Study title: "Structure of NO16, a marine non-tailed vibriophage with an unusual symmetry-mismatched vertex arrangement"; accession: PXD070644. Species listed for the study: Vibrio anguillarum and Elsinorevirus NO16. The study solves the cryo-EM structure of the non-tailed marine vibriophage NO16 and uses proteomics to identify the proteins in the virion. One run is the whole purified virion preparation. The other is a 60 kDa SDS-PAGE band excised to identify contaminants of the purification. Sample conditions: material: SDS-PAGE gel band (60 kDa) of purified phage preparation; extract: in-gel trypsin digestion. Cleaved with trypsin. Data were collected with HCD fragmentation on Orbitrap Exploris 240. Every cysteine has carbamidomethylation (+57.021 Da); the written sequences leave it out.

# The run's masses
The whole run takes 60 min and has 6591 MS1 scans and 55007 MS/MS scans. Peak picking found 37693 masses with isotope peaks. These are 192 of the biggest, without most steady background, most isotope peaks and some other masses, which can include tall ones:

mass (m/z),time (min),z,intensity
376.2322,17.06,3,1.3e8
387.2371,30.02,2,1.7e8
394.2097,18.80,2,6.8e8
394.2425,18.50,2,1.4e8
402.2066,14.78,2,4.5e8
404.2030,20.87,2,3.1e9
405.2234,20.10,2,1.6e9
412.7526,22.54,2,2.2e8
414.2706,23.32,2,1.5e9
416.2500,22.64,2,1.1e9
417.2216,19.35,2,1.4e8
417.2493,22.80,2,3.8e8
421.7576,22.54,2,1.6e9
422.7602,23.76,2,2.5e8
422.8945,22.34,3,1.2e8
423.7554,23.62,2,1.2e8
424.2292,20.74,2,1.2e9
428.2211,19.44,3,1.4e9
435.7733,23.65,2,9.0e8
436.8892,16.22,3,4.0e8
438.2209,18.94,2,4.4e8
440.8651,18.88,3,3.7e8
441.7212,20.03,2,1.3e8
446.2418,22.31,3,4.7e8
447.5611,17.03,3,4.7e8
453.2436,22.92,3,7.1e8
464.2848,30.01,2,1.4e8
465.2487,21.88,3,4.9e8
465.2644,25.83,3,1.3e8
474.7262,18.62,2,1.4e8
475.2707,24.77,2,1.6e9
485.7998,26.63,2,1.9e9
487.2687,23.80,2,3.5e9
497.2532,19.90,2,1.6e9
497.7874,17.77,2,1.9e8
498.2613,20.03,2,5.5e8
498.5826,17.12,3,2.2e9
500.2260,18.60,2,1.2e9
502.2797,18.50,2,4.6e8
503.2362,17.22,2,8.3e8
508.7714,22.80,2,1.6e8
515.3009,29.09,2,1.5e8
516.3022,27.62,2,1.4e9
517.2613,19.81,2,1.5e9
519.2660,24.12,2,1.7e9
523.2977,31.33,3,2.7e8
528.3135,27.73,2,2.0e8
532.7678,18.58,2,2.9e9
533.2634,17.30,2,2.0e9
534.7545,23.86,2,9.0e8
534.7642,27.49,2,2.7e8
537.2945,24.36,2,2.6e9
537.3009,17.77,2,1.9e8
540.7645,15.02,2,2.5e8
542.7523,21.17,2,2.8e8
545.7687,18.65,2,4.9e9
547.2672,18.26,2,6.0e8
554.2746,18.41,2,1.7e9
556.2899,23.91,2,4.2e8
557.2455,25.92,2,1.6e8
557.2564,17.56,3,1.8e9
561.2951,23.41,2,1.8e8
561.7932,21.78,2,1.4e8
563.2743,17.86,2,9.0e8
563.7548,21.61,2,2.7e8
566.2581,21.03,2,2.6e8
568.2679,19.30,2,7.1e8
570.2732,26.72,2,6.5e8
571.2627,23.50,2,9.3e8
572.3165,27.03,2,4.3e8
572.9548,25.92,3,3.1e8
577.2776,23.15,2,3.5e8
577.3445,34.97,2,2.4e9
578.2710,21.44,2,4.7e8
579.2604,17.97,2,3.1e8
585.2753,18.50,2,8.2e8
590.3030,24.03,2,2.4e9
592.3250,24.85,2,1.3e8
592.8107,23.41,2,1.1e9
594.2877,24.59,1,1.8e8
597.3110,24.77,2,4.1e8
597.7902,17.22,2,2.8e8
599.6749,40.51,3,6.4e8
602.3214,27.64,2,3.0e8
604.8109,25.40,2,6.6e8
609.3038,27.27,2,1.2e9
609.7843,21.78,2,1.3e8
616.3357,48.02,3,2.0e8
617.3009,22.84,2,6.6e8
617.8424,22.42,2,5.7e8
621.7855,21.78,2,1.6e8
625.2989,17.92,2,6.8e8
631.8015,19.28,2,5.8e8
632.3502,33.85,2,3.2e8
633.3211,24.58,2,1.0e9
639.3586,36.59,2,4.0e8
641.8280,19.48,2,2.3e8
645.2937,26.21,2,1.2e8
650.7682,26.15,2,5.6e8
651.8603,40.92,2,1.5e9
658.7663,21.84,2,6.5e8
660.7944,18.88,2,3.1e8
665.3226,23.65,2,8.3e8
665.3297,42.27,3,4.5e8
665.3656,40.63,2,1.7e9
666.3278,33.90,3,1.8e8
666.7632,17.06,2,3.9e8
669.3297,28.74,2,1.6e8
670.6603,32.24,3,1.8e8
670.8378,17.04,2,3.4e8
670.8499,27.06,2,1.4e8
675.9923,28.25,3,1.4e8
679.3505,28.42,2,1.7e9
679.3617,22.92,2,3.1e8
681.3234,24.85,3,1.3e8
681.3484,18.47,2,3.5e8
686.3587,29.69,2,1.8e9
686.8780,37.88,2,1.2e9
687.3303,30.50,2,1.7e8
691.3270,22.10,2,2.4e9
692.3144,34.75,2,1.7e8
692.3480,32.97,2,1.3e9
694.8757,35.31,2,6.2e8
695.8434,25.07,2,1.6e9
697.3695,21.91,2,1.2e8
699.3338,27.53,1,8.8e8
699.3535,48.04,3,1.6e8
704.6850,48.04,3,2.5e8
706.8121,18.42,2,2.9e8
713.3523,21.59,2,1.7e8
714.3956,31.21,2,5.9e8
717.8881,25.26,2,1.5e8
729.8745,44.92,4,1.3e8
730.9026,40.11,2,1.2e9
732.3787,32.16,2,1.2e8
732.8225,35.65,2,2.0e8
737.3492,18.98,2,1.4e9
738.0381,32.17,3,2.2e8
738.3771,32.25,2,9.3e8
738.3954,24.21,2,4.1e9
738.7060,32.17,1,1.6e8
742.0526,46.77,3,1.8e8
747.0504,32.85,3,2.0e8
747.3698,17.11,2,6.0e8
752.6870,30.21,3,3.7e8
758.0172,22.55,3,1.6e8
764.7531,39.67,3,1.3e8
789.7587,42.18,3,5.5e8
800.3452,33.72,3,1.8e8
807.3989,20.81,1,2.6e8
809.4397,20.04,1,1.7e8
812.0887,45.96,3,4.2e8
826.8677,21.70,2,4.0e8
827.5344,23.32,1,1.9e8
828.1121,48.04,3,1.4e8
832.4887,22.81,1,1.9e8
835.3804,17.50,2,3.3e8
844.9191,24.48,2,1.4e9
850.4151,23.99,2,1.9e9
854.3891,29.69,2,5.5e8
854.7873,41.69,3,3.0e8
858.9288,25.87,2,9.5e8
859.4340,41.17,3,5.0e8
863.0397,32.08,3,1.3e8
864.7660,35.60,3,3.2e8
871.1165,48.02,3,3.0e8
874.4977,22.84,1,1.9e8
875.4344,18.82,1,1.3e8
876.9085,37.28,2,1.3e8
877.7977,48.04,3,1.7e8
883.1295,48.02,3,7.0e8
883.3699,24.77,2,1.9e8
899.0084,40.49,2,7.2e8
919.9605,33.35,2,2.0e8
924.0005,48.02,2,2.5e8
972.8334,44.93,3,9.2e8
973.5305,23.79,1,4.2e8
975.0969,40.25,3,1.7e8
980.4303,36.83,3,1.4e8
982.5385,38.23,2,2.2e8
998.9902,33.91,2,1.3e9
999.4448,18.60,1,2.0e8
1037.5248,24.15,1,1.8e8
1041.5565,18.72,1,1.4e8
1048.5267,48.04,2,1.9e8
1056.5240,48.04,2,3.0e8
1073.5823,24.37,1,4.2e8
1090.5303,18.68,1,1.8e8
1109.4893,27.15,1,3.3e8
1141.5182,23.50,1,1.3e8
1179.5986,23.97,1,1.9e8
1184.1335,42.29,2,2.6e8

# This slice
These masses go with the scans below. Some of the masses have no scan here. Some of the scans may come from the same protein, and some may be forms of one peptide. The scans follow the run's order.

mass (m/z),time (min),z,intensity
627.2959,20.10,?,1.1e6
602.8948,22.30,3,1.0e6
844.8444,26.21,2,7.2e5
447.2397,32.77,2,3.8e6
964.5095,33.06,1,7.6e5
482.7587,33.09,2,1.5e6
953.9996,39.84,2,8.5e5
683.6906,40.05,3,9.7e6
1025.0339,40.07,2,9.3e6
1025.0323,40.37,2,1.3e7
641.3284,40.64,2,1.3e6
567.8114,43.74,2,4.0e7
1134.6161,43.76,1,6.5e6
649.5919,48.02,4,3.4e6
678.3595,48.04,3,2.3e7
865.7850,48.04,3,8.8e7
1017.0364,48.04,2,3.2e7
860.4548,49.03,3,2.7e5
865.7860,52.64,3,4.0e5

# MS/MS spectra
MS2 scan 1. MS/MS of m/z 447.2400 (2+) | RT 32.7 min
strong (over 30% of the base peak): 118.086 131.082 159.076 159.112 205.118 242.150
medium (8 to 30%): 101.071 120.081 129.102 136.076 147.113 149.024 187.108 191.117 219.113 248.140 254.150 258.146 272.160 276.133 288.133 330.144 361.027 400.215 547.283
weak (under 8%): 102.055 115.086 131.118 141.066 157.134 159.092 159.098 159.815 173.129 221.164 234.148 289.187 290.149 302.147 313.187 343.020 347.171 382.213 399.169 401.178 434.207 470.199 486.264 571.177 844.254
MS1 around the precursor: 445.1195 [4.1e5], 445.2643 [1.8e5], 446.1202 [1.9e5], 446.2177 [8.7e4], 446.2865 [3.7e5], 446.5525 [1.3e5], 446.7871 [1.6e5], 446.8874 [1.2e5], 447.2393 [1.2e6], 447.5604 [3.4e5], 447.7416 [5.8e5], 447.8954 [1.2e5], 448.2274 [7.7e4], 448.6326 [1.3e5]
Explained peaks: y(1) 118.086 | y(2) 205.118 | b(2) 159.076 | b(3) 272.160 | b(4) 400.215 | b(5) 547.283 | y(2)-H2O 187.108 | y(3)-H2O 258.146 | b(2)-H2O 141.066 | b(3)-H2O 254.150 | a(2) 131.082 | int FA-CO 191.117 | int FA 219.113 | int LQ 242.150 | int QF-CO 248.140 | int QF 276.133 | int FAA 290.149 | int ALQ 313.187 | int QFA 347.171 | imm Q 101.071 | imm F 120.081
Top candidate: SALQFAASV
Confidence: 99%

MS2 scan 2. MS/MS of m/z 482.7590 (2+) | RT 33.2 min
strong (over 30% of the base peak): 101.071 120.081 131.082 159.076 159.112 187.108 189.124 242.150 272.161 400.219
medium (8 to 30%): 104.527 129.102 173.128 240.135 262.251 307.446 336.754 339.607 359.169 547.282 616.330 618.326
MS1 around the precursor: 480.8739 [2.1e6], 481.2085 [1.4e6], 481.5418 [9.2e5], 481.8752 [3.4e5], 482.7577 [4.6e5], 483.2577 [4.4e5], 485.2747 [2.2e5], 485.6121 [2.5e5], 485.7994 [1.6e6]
Against scan 1, this peptide measures about 71.04 Da heavier. Shared peaks include scan 1's b(2), b(3), b(4) and b(5). Shifted by that mass: scan 1's y(1) to 189.124 (y(2) here).
Explained peaks: y(2) 189.124 | b(2) 159.076 | b(3) 272.161 | b(4) 400.219 | b(5) 547.282 | b(6) 618.326 | a(2) 131.082 | int SV-CO 159.112 | int SV 187.108 | int LQ 242.150 | imm Q 101.071 | imm F 120.081
Top candidate: SALQFAASVA
Confidence: 99%

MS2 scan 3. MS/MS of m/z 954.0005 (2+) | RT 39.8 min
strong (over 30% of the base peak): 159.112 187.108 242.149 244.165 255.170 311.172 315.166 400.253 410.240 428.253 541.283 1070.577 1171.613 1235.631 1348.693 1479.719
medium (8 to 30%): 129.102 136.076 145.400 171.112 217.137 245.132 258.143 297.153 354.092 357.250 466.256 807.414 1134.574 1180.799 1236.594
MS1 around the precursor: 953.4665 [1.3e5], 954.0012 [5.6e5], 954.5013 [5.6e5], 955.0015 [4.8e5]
Explained peaks: y(2) 244.165 | y(3) 357.250 | y(10) 1134.574 | y(11) 1235.631 | y(12) 1348.693 | y(13) 1479.719 | b(2) 187.108 | b(3) 258.143 | b(4) 315.166 | b(5) 428.253 | y(1)-H2O 129.102 | y(10)-CH4SO 1070.577 | y(11)-CH4SO 1171.613 | b(4)-H2O 297.153 | b(5)-H2O 410.240 | b(6)-H2O 541.283 | a(2) 159.112 | a(5) 400.253 | int VA 171.112 | int LM-CO 217.137 | int AGL 242.149 | int LM 245.132
Top candidate: SVAGLMITTEAM[+15.9949]VTELPK
Confidence: 99%

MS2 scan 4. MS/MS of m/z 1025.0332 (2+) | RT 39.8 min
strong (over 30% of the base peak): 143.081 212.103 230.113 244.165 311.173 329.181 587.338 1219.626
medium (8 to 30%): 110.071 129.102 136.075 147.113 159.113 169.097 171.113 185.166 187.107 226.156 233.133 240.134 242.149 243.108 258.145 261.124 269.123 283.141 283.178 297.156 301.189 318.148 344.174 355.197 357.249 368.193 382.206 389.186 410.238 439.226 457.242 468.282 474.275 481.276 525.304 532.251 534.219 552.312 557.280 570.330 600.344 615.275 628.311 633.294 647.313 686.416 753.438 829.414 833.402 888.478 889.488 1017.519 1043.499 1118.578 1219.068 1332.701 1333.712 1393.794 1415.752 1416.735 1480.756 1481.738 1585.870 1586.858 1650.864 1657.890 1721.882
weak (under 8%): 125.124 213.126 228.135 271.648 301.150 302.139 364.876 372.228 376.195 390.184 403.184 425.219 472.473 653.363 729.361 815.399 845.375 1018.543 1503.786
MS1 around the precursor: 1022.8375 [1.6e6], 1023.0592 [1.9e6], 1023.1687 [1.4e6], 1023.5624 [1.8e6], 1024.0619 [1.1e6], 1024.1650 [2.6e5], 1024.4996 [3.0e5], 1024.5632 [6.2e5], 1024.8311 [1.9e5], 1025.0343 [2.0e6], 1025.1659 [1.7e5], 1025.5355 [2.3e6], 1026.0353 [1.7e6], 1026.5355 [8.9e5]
Against scan 3, the neutral mass is about 142.07 Da heavier. Shared peaks include that scan's y(2) and y(3). Moved by the same mass: that scan's b(2) to 329.181 (b(4) here), b(4) to 457.242 (b(6) here), b(5) to 570.330 (b(7) here).
Explained peaks: y(1) 147.113 | y(2) 244.165 | y(3) 357.249 | y(5) 587.338 | y(6) 686.416 | y(8) 888.478 | y(9) 1017.519 | y(10) 1118.578 | y(11) 1219.626 | y(12) 1332.701 | b(2) 143.081 | b(3) 230.113 | b(4) 329.181 | b(6) 457.242 | b(7) 570.330 | y(1)-H2O 129.102 | y(2)-H2O 226.156 | y(4)-H2O 468.282 | b(3)-H2O 212.103 | b(4)-H2O 311.173 | b(5)-H2O 382.206 | b(6)-H2O 439.226 | b(7)-H2O 552.312 | b(8)-CH4SO 653.363 | a(4) 301.189 | int SV-CO 159.113 | int SV-H2O 169.097 | int VA 171.113 | int SV 187.107 | int VAG 228.135 | int LM[+15.9949]-CO 233.133 | int ASV-H2O 240.134 | int AGL 242.149 | int ASV 258.145 | int LM[+15.9949] 261.124 | int GLM[+15.9949] 318.148 | int AGLM[+15.9949] 389.186 | int TTEA 403.184 | y(8) isotope 889.488 | y(12) isotope 1333.712
Top candidate: AASVAGLM[+15.9949]ITTEAMVTELPK
Confidence: 99%

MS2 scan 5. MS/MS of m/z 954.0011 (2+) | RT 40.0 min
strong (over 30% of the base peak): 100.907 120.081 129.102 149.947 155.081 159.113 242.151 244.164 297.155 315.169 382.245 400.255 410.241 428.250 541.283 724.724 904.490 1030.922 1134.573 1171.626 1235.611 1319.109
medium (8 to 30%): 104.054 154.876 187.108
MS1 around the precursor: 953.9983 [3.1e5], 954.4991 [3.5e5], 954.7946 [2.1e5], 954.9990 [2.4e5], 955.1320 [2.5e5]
Same precursor as scan 3 and at about the same time. The peaks in common include scan 3's b(2), b(4), b(5), y(2), y(10) and y(11).
Explained peaks: y(2) 244.164 | y(8) 904.490 | y(10) 1134.573 | y(11) 1235.611 | b(2) 187.108 | b(4) 315.169 | b(5) 428.250 | y(1)-H2O 129.102 | y(11)-CH4SO 1171.626 | b(4)-H2O 297.155 | b(5)-H2O 410.241 | b(6)-H2O 541.283 | a(2) 159.113 | a(5) 400.255 | int AGL 242.151 | imm M 104.054
Top candidate: SVAGLMITTEAM[+15.9949]VTELPK
Confidence: 90%

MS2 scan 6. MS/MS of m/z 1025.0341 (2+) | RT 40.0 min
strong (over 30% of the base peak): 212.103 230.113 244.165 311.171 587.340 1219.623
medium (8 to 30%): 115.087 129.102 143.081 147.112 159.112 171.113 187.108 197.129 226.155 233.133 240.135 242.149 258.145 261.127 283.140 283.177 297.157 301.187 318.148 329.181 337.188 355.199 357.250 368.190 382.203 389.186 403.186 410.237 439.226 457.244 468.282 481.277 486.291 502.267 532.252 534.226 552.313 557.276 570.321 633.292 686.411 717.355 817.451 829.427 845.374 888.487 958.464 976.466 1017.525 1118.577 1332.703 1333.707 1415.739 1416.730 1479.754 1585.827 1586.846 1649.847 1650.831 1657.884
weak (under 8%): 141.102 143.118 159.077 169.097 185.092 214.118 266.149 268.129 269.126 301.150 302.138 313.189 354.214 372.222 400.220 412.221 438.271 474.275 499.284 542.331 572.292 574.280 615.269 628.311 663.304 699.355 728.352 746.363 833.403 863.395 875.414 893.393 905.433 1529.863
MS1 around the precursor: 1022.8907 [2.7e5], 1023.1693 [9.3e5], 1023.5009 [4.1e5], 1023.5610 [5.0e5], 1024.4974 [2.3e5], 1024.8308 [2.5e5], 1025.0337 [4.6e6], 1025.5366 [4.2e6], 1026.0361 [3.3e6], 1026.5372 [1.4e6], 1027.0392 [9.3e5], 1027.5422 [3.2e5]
Same precursor as scan 4 and at about the same time. Shared peaks include scan 4's y(3), y(5), y(6), y(8), y(9), y(10), y(11) and y(12).
Explained peaks: y(1) 147.112 | y(2) 244.165 | y(3) 357.250 | y(4) 486.291 | y(5) 587.340 | y(6) 686.411 | y(7) 817.451 | y(8) 888.487 | y(9) 1017.525 | y(10) 1118.577 | y(11) 1219.623 | y(12) 1332.703 | y(13) 1479.754 | y(15) 1649.847 | b(2) 143.081 | b(3) 230.113 | b(4) 329.181 | b(5) 400.220 | b(6) 457.244 | b(7) 570.321 | b(8) 717.355 | y(1)-H2O 129.102 | y(2)-H2O 226.155 | y(4)-H2O 468.282 | y(13)-CH4SO 1415.739 | b(3)-H2O 212.103 | b(4)-H2O 311.171 | b(5)-H2O 382.203 | b(6)-H2O 439.226 | b(7)-H2O 552.313 | b(8)-H2O 699.355 | a(2) 115.087 | a(4) 301.187 | a(5) 372.222 | a(7) 542.331 | int VA-CO 143.118 | int AS 159.077 | int SV-CO 159.112 | int SV-H2O 169.097 | int VA 171.113 | int SV 187.108 | int LM[+15.9949]-CO 233.133 | int ASV-H2O 240.135 | int AGL 242.149 | int ASV 258.145 | int LM[+15.9949] 261.127 | int GLM[+15.9949] 318.148 | int AGLM[+15.9949] 389.186 | y(12) isotope 1333.707 | y(13)-CH4SO isotope 1416.730
Top candidate: AASVAGLM[+15.9949]ITTEAMVTELPK
Confidence: 99%

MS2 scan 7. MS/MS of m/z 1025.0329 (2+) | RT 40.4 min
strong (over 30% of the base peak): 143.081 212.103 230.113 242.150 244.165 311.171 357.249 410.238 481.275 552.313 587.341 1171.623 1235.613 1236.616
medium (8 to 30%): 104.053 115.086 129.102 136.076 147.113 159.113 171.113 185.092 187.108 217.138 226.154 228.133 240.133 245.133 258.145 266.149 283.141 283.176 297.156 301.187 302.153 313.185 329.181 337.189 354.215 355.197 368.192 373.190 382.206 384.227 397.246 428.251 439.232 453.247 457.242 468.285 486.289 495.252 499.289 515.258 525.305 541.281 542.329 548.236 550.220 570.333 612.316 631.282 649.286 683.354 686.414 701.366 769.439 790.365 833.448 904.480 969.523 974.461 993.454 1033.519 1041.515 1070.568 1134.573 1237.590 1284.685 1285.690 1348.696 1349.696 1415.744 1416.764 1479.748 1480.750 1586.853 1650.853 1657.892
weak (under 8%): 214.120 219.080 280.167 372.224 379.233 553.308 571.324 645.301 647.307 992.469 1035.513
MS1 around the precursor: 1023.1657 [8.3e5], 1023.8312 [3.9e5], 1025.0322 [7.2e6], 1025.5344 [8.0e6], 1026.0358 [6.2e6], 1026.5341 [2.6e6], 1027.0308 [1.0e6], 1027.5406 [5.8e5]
Same precursor as scan 4. A modification may sit on another residue here, which would move the fragments between the two sites. The peaks in common include that scan's b(4), b(6), b(7), y(1), y(2), y(3), y(5) and y(6).
Explained peaks: y(1) 147.113 | y(2) 244.165 | y(3) 357.249 | y(4) 486.289 | y(5) 587.341 | y(6) 686.414 | y(7) 833.448 | y(8) 904.480 | y(9) 1033.519 | y(10) 1134.573 | y(11) 1235.613 | y(12) 1348.696 | y(13) 1479.748 | b(2) 143.081 | b(3) 230.113 | b(4) 329.181 | b(6) 457.242 | b(7) 570.333 | b(8) 701.366 | y(1)-H2O 129.102 | y(2)-H2O 226.154 | y(4)-H2O 468.285 | y(9)-CH4SO 969.523 | y(10)-CH4SO 1070.568 | y(11)-CH4SO 1171.623 | y(13)-CH4SO 1415.744 | b(3)-H2O 212.103 | b(4)-H2O 311.171 | b(5)-H2O 382.206 | b(6)-H2O 439.232 | b(7)-H2O 552.313 | b(8)-H2O 683.354 | a(2) 115.086 | a(4) 301.187 | a(7) 542.329 | int SV-CO 159.113 | int VA 171.113 | int SV 187.108 | int LM-CO 217.138 | int AM[+15.9949] 219.080 | int VAG 228.133 | int ASV-H2O 240.133 | int AGL 242.150 | int LM 245.133 | int ASV 258.145 | int GLM 302.153 | int AGLM 373.190 | imm M 104.053 | y(11) isotope 1236.616 | y(12) isotope 1349.696 | y(13) isotope 1480.750
Top candidate: AASVAGLMITTEAM[+15.9949]VTELPK
Confidence: 99%

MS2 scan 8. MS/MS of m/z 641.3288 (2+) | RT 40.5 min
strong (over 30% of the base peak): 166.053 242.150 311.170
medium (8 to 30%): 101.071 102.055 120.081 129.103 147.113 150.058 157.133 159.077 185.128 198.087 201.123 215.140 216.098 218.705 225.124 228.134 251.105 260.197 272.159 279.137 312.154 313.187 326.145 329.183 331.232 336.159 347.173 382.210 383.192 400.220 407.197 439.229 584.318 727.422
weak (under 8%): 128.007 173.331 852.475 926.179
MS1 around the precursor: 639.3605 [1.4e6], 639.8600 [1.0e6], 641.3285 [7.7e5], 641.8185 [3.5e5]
Relative to scan 2, this peptide measures about 317.14 Da heavier. Recurring here: scan 2's b(2), b(3) and b(4).
Explained peaks: y(1) 166.053 | y(2) 279.137 | y(3) 336.159 | y(4) 407.197 | b(2) 159.077 | b(3) 272.159 | b(4) 400.220 | y(1)-CH4SO 102.055 | y(2)-CH4SO 215.140 | b(4)-H2O 382.210 | b(4)-NH3 383.192 | int VAG 228.134 | int AGL 242.150 | int ALQ 313.187 | int AASV 329.183 | int QFA 347.173 | imm Q 101.071 | imm F 120.081
Top candidate: SALQFAASVAGLM[+15.9949]
Confidence: 99%

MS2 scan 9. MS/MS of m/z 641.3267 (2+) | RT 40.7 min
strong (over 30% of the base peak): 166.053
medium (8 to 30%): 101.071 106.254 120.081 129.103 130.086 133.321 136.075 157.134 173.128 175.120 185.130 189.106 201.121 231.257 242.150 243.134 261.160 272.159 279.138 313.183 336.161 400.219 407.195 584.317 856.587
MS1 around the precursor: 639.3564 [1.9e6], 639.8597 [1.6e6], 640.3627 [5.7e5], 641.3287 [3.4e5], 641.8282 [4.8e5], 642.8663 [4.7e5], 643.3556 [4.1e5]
Same precursor as scan 8 and at about the same time. Recurring here: that scan's b(3), b(4), y(1), y(2), y(3) and y(4).
Explained peaks: y(1) 166.053 | y(2) 279.138 | y(3) 336.161 | y(4) 407.195 | b(3) 272.159 | b(4) 400.219 | int AL-CO 157.134 | int AL 185.130 | int LQ 242.150 | imm Q 101.071 | imm F 120.081
Top candidate: SALQFAASVAGLM[+15.9949]
Confidence: 99%

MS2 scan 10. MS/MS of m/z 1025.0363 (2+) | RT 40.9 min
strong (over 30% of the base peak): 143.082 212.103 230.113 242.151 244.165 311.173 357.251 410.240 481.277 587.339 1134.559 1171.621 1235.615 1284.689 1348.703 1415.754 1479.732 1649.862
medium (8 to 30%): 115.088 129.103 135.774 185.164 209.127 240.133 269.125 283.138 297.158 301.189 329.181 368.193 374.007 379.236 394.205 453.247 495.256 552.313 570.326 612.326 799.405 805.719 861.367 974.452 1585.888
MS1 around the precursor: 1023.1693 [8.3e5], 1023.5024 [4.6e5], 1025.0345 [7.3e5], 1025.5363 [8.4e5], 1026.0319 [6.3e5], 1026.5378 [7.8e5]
The same precursor as scan 6. A modification may sit on another residue here, which would move the fragments between the two sites. Recurring here: that scan's b(3), b(4), b(7), y(2), y(3), y(5), y(13) and y(15).
Explained peaks: y(2) 244.165 | y(3) 357.251 | y(5) 587.339 | y(10) 1134.559 | y(11) 1235.615 | y(12) 1348.703 | y(13) 1479.732 | y(15) 1649.862 | b(2) 143.082 | b(3) 230.113 | b(4) 329.181 | b(7) 570.326 | y(1)-H2O 129.103 | y(11)-CH4SO 1171.621 | b(3)-H2O 212.103 | b(4)-H2O 311.173 | b(7)-H2O 552.313 | a(2) 115.088 | a(4) 301.189 | int AGL 242.151
Top candidate: AASVAGLMITTEAM[+15.9949]VTELPK
Confidence: 99%

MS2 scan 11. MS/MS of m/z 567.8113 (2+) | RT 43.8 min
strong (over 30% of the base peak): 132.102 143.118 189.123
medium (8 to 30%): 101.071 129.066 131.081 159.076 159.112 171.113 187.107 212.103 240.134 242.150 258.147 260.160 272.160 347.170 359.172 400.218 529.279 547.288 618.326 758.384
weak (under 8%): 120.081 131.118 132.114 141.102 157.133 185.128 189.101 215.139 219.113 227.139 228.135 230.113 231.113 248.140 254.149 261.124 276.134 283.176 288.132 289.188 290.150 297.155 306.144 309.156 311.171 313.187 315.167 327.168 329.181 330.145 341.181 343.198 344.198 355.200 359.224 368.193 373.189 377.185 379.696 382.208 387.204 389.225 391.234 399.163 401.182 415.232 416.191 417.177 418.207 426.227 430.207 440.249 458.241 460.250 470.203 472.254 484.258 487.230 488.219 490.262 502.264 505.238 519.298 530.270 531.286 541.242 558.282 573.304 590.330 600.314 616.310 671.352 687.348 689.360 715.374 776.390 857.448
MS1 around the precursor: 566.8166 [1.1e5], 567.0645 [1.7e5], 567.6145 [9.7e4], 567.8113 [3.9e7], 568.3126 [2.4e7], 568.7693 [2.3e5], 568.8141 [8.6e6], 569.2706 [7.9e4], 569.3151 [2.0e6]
Against scan 2, this peptide measures about 170.10 Da heavier. The peaks in common include that scan's b(2), b(3), b(4), b(5) and b(6). Shifted by that mass: that scan's y(2) to 359.224 (y(4) here).
Explained peaks: y(1) 132.102 | y(2) 189.123 | y(3) 260.160 | y(4) 359.224 | b(2) 159.076 | b(3) 272.160 | b(4) 400.218 | b(5) 547.288 | b(6) 618.326 | b(7) 689.360 | b(8) 776.390 | y(2)-H2O 171.113 | y(3)-H2O 242.150 | b(3)-H2O 254.149 | b(4)-H2O 382.208 | b(5)-H2O 529.279 | b(6)-H2O 600.314 | b(7)-H2O 671.352 | b(8)-H2O 758.384 | b(9)-H2O 857.448 | a(2) 131.081 | a(6) 590.330 | int AG 129.066 | int AL-CO 157.133 | int SV-CO 159.112 | int AL 185.128 | int SV 187.107 | int AAS-H2O 212.103 | int FA 219.113 | int VAG 228.135 | int AAS 230.113 | int ASV-H2O 240.134 | int QF-CO 248.140 | int ASV 258.147 | int QF 276.134 | int FAA 290.150 | int ALQ 313.187 | int SVAG 315.167 | int AASV 329.181 | int QFA 347.170 | int FAAS 377.185 | int QFAA 418.207 | imm Q 101.071 | imm F 120.081
Top candidate: SALQFAASVAGL
Confidence: 99%

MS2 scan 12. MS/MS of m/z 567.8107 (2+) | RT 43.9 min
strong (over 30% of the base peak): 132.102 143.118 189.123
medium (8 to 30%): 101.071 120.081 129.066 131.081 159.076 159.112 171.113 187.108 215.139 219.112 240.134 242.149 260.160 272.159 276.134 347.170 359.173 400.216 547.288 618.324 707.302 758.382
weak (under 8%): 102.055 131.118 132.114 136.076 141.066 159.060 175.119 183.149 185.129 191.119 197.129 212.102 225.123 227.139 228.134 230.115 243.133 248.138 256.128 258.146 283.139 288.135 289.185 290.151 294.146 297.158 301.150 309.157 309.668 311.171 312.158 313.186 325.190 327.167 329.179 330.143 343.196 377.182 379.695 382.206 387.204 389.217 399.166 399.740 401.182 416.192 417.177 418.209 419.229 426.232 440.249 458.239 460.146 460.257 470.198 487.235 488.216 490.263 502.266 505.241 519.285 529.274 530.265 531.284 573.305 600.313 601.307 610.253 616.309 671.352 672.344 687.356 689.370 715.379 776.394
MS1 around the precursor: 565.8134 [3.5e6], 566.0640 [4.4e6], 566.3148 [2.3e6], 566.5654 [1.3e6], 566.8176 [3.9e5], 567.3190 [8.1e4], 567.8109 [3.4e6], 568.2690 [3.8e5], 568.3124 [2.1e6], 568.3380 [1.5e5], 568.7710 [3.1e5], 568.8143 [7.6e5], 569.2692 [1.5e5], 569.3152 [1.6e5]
The same precursor as scan 11 and at about the same time. The peaks in common include scan 11's b(3), b(4), b(5), b(6), b(8), y(1), y(2) and y(3).
Explained peaks: y(1) 132.102 | y(2) 189.123 | y(3) 260.160 | b(2) 159.076 | b(3) 272.159 | b(4) 400.216 | b(5) 547.288 | b(6) 618.324 | b(8) 776.394 | y(2)-H2O 171.113 | y(3)-H2O 242.149 | b(2)-H2O 141.066 | b(4)-H2O 382.206 | b(5)-H2O 529.274 | b(5)-NH3 530.265 | b(6)-H2O 600.313 | b(7)-H2O 671.352 | b(8)-H2O 758.382 | a(2) 131.081 | int AG 129.066 | int SV-CO 159.112 | int AL 185.129 | int SV 187.108 | int FA-CO 191.119 | int AAS-H2O 212.102 | int FA 219.112 | int VAG 228.134 | int AAS 230.115 | int ASV-H2O 240.134 | int QF-CO 248.138 | int ASV 258.146 | int QF 276.134 | int FAA 290.151 | int ALQ 313.186 | int AASV 329.179 | int QFA 347.170 | int FAAS 377.182 | int LQF 389.217 | int QFAA 418.209 | int ALQF 460.257 | imm Q 101.071 | imm F 120.081
Top candidate: SALQFAASVAGL
Confidence: 99%

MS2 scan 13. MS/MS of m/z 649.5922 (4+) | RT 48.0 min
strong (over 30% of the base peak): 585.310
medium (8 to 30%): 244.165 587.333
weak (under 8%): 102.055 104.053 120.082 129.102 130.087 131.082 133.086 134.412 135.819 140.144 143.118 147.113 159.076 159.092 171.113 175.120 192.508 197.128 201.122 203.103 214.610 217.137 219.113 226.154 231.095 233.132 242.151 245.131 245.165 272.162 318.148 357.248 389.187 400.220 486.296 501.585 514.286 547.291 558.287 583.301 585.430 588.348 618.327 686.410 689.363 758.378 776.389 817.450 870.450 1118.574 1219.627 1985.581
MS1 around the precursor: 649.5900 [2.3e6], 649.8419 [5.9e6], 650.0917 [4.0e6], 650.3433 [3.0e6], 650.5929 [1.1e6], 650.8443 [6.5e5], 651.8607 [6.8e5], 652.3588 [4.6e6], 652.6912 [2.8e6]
Against scan 10, the neutral mass is about 546.28 Da heavier. The peaks in common include that scan's y(2), y(3) and y(5). Shifted by that mass: that scan's b(2) to 689.363 (b(7) here), b(3) to 776.389 (b(8) here).
Explained peaks: y(1) 147.113 | y(2) 244.165 | y(3) 357.248 | y(4) 486.296 | y(5) 587.333 | y(6) 686.410 | y(7) 817.450 | y(10) 1118.574 | y(11) 1219.627 | b(2) 159.076 | b(3) 272.162 | b(4) 400.220 | b(5) 547.291 | b(6) 618.327 | b(7) 689.363 | b(8) 776.389 | y(1)-H2O 129.102 | y(1)-NH3 130.087 | y(2)-H2O 226.154 | b(8)-H2O 758.378 | a(2) 131.082 | int AGL 242.151 | int GLM[+15.9949] 318.148 | int AGLM[+15.9949] 389.187 | imm E 102.055 | imm M 104.053 | imm F 120.082
Top candidate: SALQFAASVAGLM[+15.9949]ITTEAMVTELPK
Confidence: 99%

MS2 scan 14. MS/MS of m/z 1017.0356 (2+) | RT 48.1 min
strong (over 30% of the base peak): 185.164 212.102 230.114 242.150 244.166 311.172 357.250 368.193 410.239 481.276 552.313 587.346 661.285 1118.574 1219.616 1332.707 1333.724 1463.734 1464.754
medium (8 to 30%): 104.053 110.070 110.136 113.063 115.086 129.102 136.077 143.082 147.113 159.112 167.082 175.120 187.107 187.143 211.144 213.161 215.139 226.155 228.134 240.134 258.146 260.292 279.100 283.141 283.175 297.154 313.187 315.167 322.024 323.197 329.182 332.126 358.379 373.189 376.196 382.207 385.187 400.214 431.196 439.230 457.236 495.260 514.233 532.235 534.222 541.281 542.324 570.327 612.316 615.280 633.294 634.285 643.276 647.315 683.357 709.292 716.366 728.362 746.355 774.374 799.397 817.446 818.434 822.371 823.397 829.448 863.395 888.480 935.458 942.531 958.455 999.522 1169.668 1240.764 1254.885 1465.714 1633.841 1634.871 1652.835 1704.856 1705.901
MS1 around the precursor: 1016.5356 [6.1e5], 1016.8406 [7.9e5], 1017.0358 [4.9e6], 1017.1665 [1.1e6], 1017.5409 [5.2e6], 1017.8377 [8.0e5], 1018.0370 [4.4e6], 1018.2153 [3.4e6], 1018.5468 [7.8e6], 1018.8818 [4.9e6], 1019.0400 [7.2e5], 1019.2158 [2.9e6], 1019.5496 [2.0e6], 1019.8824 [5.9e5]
Against scan 7, the neutral mass is about 15.99 Da lighter. Shared peaks include scan 7's b(3), b(4), b(6), b(7), y(1), y(2), y(3) and y(5). Shifted by that mass: that scan's y(7) to 817.446, y(8) to 888.480, y(10) to 1118.574, y(11) to 1219.616, y(12) to 1332.707.
Explained peaks: y(1) 147.113 | y(2) 244.166 | y(3) 357.250 | y(5) 587.346 | y(7) 817.446 | y(8) 888.480 | y(10) 1118.574 | y(11) 1219.616 | y(12) 1332.707 | y(13) 1463.734 | y(15) 1633.841 | b(2) 143.082 | b(3) 230.114 | b(4) 329.182 | b(5) 400.214 | b(6) 457.236 | b(7) 570.327 | y(1)-H2O 129.102 | y(2)-H2O 226.155 | y(9)-H2O 999.522 | b(3)-H2O 212.102 | b(4)-H2O 311.172 | b(5)-H2O 382.207 | b(6)-H2O 439.230 | b(7)-H2O 552.313 | b(8)-H2O 683.357 | a(2) 115.086 | int VAG 228.134 | int ASV-H2O 240.134 | int AGL 242.150 | int ASV 258.146 | int SVAG 315.167 | int EAM 332.126 | int AGLM 373.189 | int EAMV 431.196 | imm M 104.053
Top candidate: AASVAGLMITTEAMVTELPK
Confidence: 99%

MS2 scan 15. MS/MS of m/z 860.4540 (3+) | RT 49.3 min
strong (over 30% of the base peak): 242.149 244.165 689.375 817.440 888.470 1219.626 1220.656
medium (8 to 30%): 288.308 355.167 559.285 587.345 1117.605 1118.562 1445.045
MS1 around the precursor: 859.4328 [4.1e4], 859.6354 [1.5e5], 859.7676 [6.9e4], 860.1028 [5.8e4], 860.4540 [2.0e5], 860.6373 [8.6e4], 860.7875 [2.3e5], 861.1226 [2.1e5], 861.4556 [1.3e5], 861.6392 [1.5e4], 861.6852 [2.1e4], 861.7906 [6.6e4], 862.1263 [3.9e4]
Against scan 13, the neutral mass is about 16.00 Da lighter. Shared peaks include scan 13's b(7), y(2), y(5), y(7), y(10) and y(11).
Explained peaks: y(2) 244.165 | y(5) 587.345 | y(7) 817.440 | y(8) 888.470 | y(10) 1118.562 | y(11) 1219.626 | b(7) 689.375 | int LQ 242.149
Top candidate: SALQFAASVAGLMITTEAMVTELPK
Confidence: 90%

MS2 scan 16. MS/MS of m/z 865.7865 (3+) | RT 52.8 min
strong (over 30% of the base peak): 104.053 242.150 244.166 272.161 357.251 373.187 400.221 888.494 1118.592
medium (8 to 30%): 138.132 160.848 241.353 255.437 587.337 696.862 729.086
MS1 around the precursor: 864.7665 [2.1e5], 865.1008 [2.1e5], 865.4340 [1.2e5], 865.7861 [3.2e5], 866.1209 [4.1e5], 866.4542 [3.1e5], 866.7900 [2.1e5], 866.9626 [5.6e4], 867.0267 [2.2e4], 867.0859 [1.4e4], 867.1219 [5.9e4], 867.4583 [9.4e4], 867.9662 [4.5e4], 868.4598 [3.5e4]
Same neutral mass as scan 13, in a different charge state, but 5 min later. Recurring here: that scan's b(3), b(4), y(2), y(3), y(5) and y(10).
Explained peaks: y(2) 244.166 | y(3) 357.251 | y(5) 587.337 | y(8) 888.494 | y(10) 1118.592 | b(3) 272.161 | b(4) 400.221 | int LQ 242.150 | imm M 104.053
Top candidate: SALQFAASVAGLM[+15.9949]ITTEAMVTELPK
Confidence: 90%

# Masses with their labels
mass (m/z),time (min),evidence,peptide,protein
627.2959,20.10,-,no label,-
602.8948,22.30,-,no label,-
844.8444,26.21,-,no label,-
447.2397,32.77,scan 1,SALQFAASV,groL
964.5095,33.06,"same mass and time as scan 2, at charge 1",SALQFAASVA,groL
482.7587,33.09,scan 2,SALQFAASVA,groL
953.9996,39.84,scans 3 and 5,SVAGLMITTEAM[+15.9949]VTELPK,groL
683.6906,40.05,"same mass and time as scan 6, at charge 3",AASVAGLM[+15.9949]ITTEAMVTELPK,groL
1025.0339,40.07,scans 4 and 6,AASVAGLM[+15.9949]ITTEAMVTELPK,groL
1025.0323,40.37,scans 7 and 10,AASVAGLMITTEAM[+15.9949]VTELPK,groL
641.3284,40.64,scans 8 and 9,SALQFAASVAGLM[+15.9949],groL
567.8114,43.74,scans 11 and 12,SALQFAASVAGL,groL
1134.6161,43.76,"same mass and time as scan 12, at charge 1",SALQFAASVAGL,groL
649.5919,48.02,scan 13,SALQFAASVAGLM[+15.9949]ITTEAMVTELPK,groL
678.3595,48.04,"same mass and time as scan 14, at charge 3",AASVAGLMITTEAMVTELPK,groL
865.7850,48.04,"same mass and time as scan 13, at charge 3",SALQFAASVAGLM[+15.9949]ITTEAMVTELPK,groL
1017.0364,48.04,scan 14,AASVAGLMITTEAMVTELPK,groL
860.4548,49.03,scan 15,SALQFAASVAGLMITTEAMVTELPK,groL
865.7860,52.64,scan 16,SALQFAASVAGLM[+15.9949]ITTEAMVTELPK,groL

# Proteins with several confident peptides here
- Scans 1, 2, 3, 4, 5, 6, 7, 8, 9, 10, 11, 12, 13, 14, 15 and 16: 7 peptides of Chaperonin GroEL (groL, A0ABD4KMS5). These scans cover residues 502-526 of its 544 residues.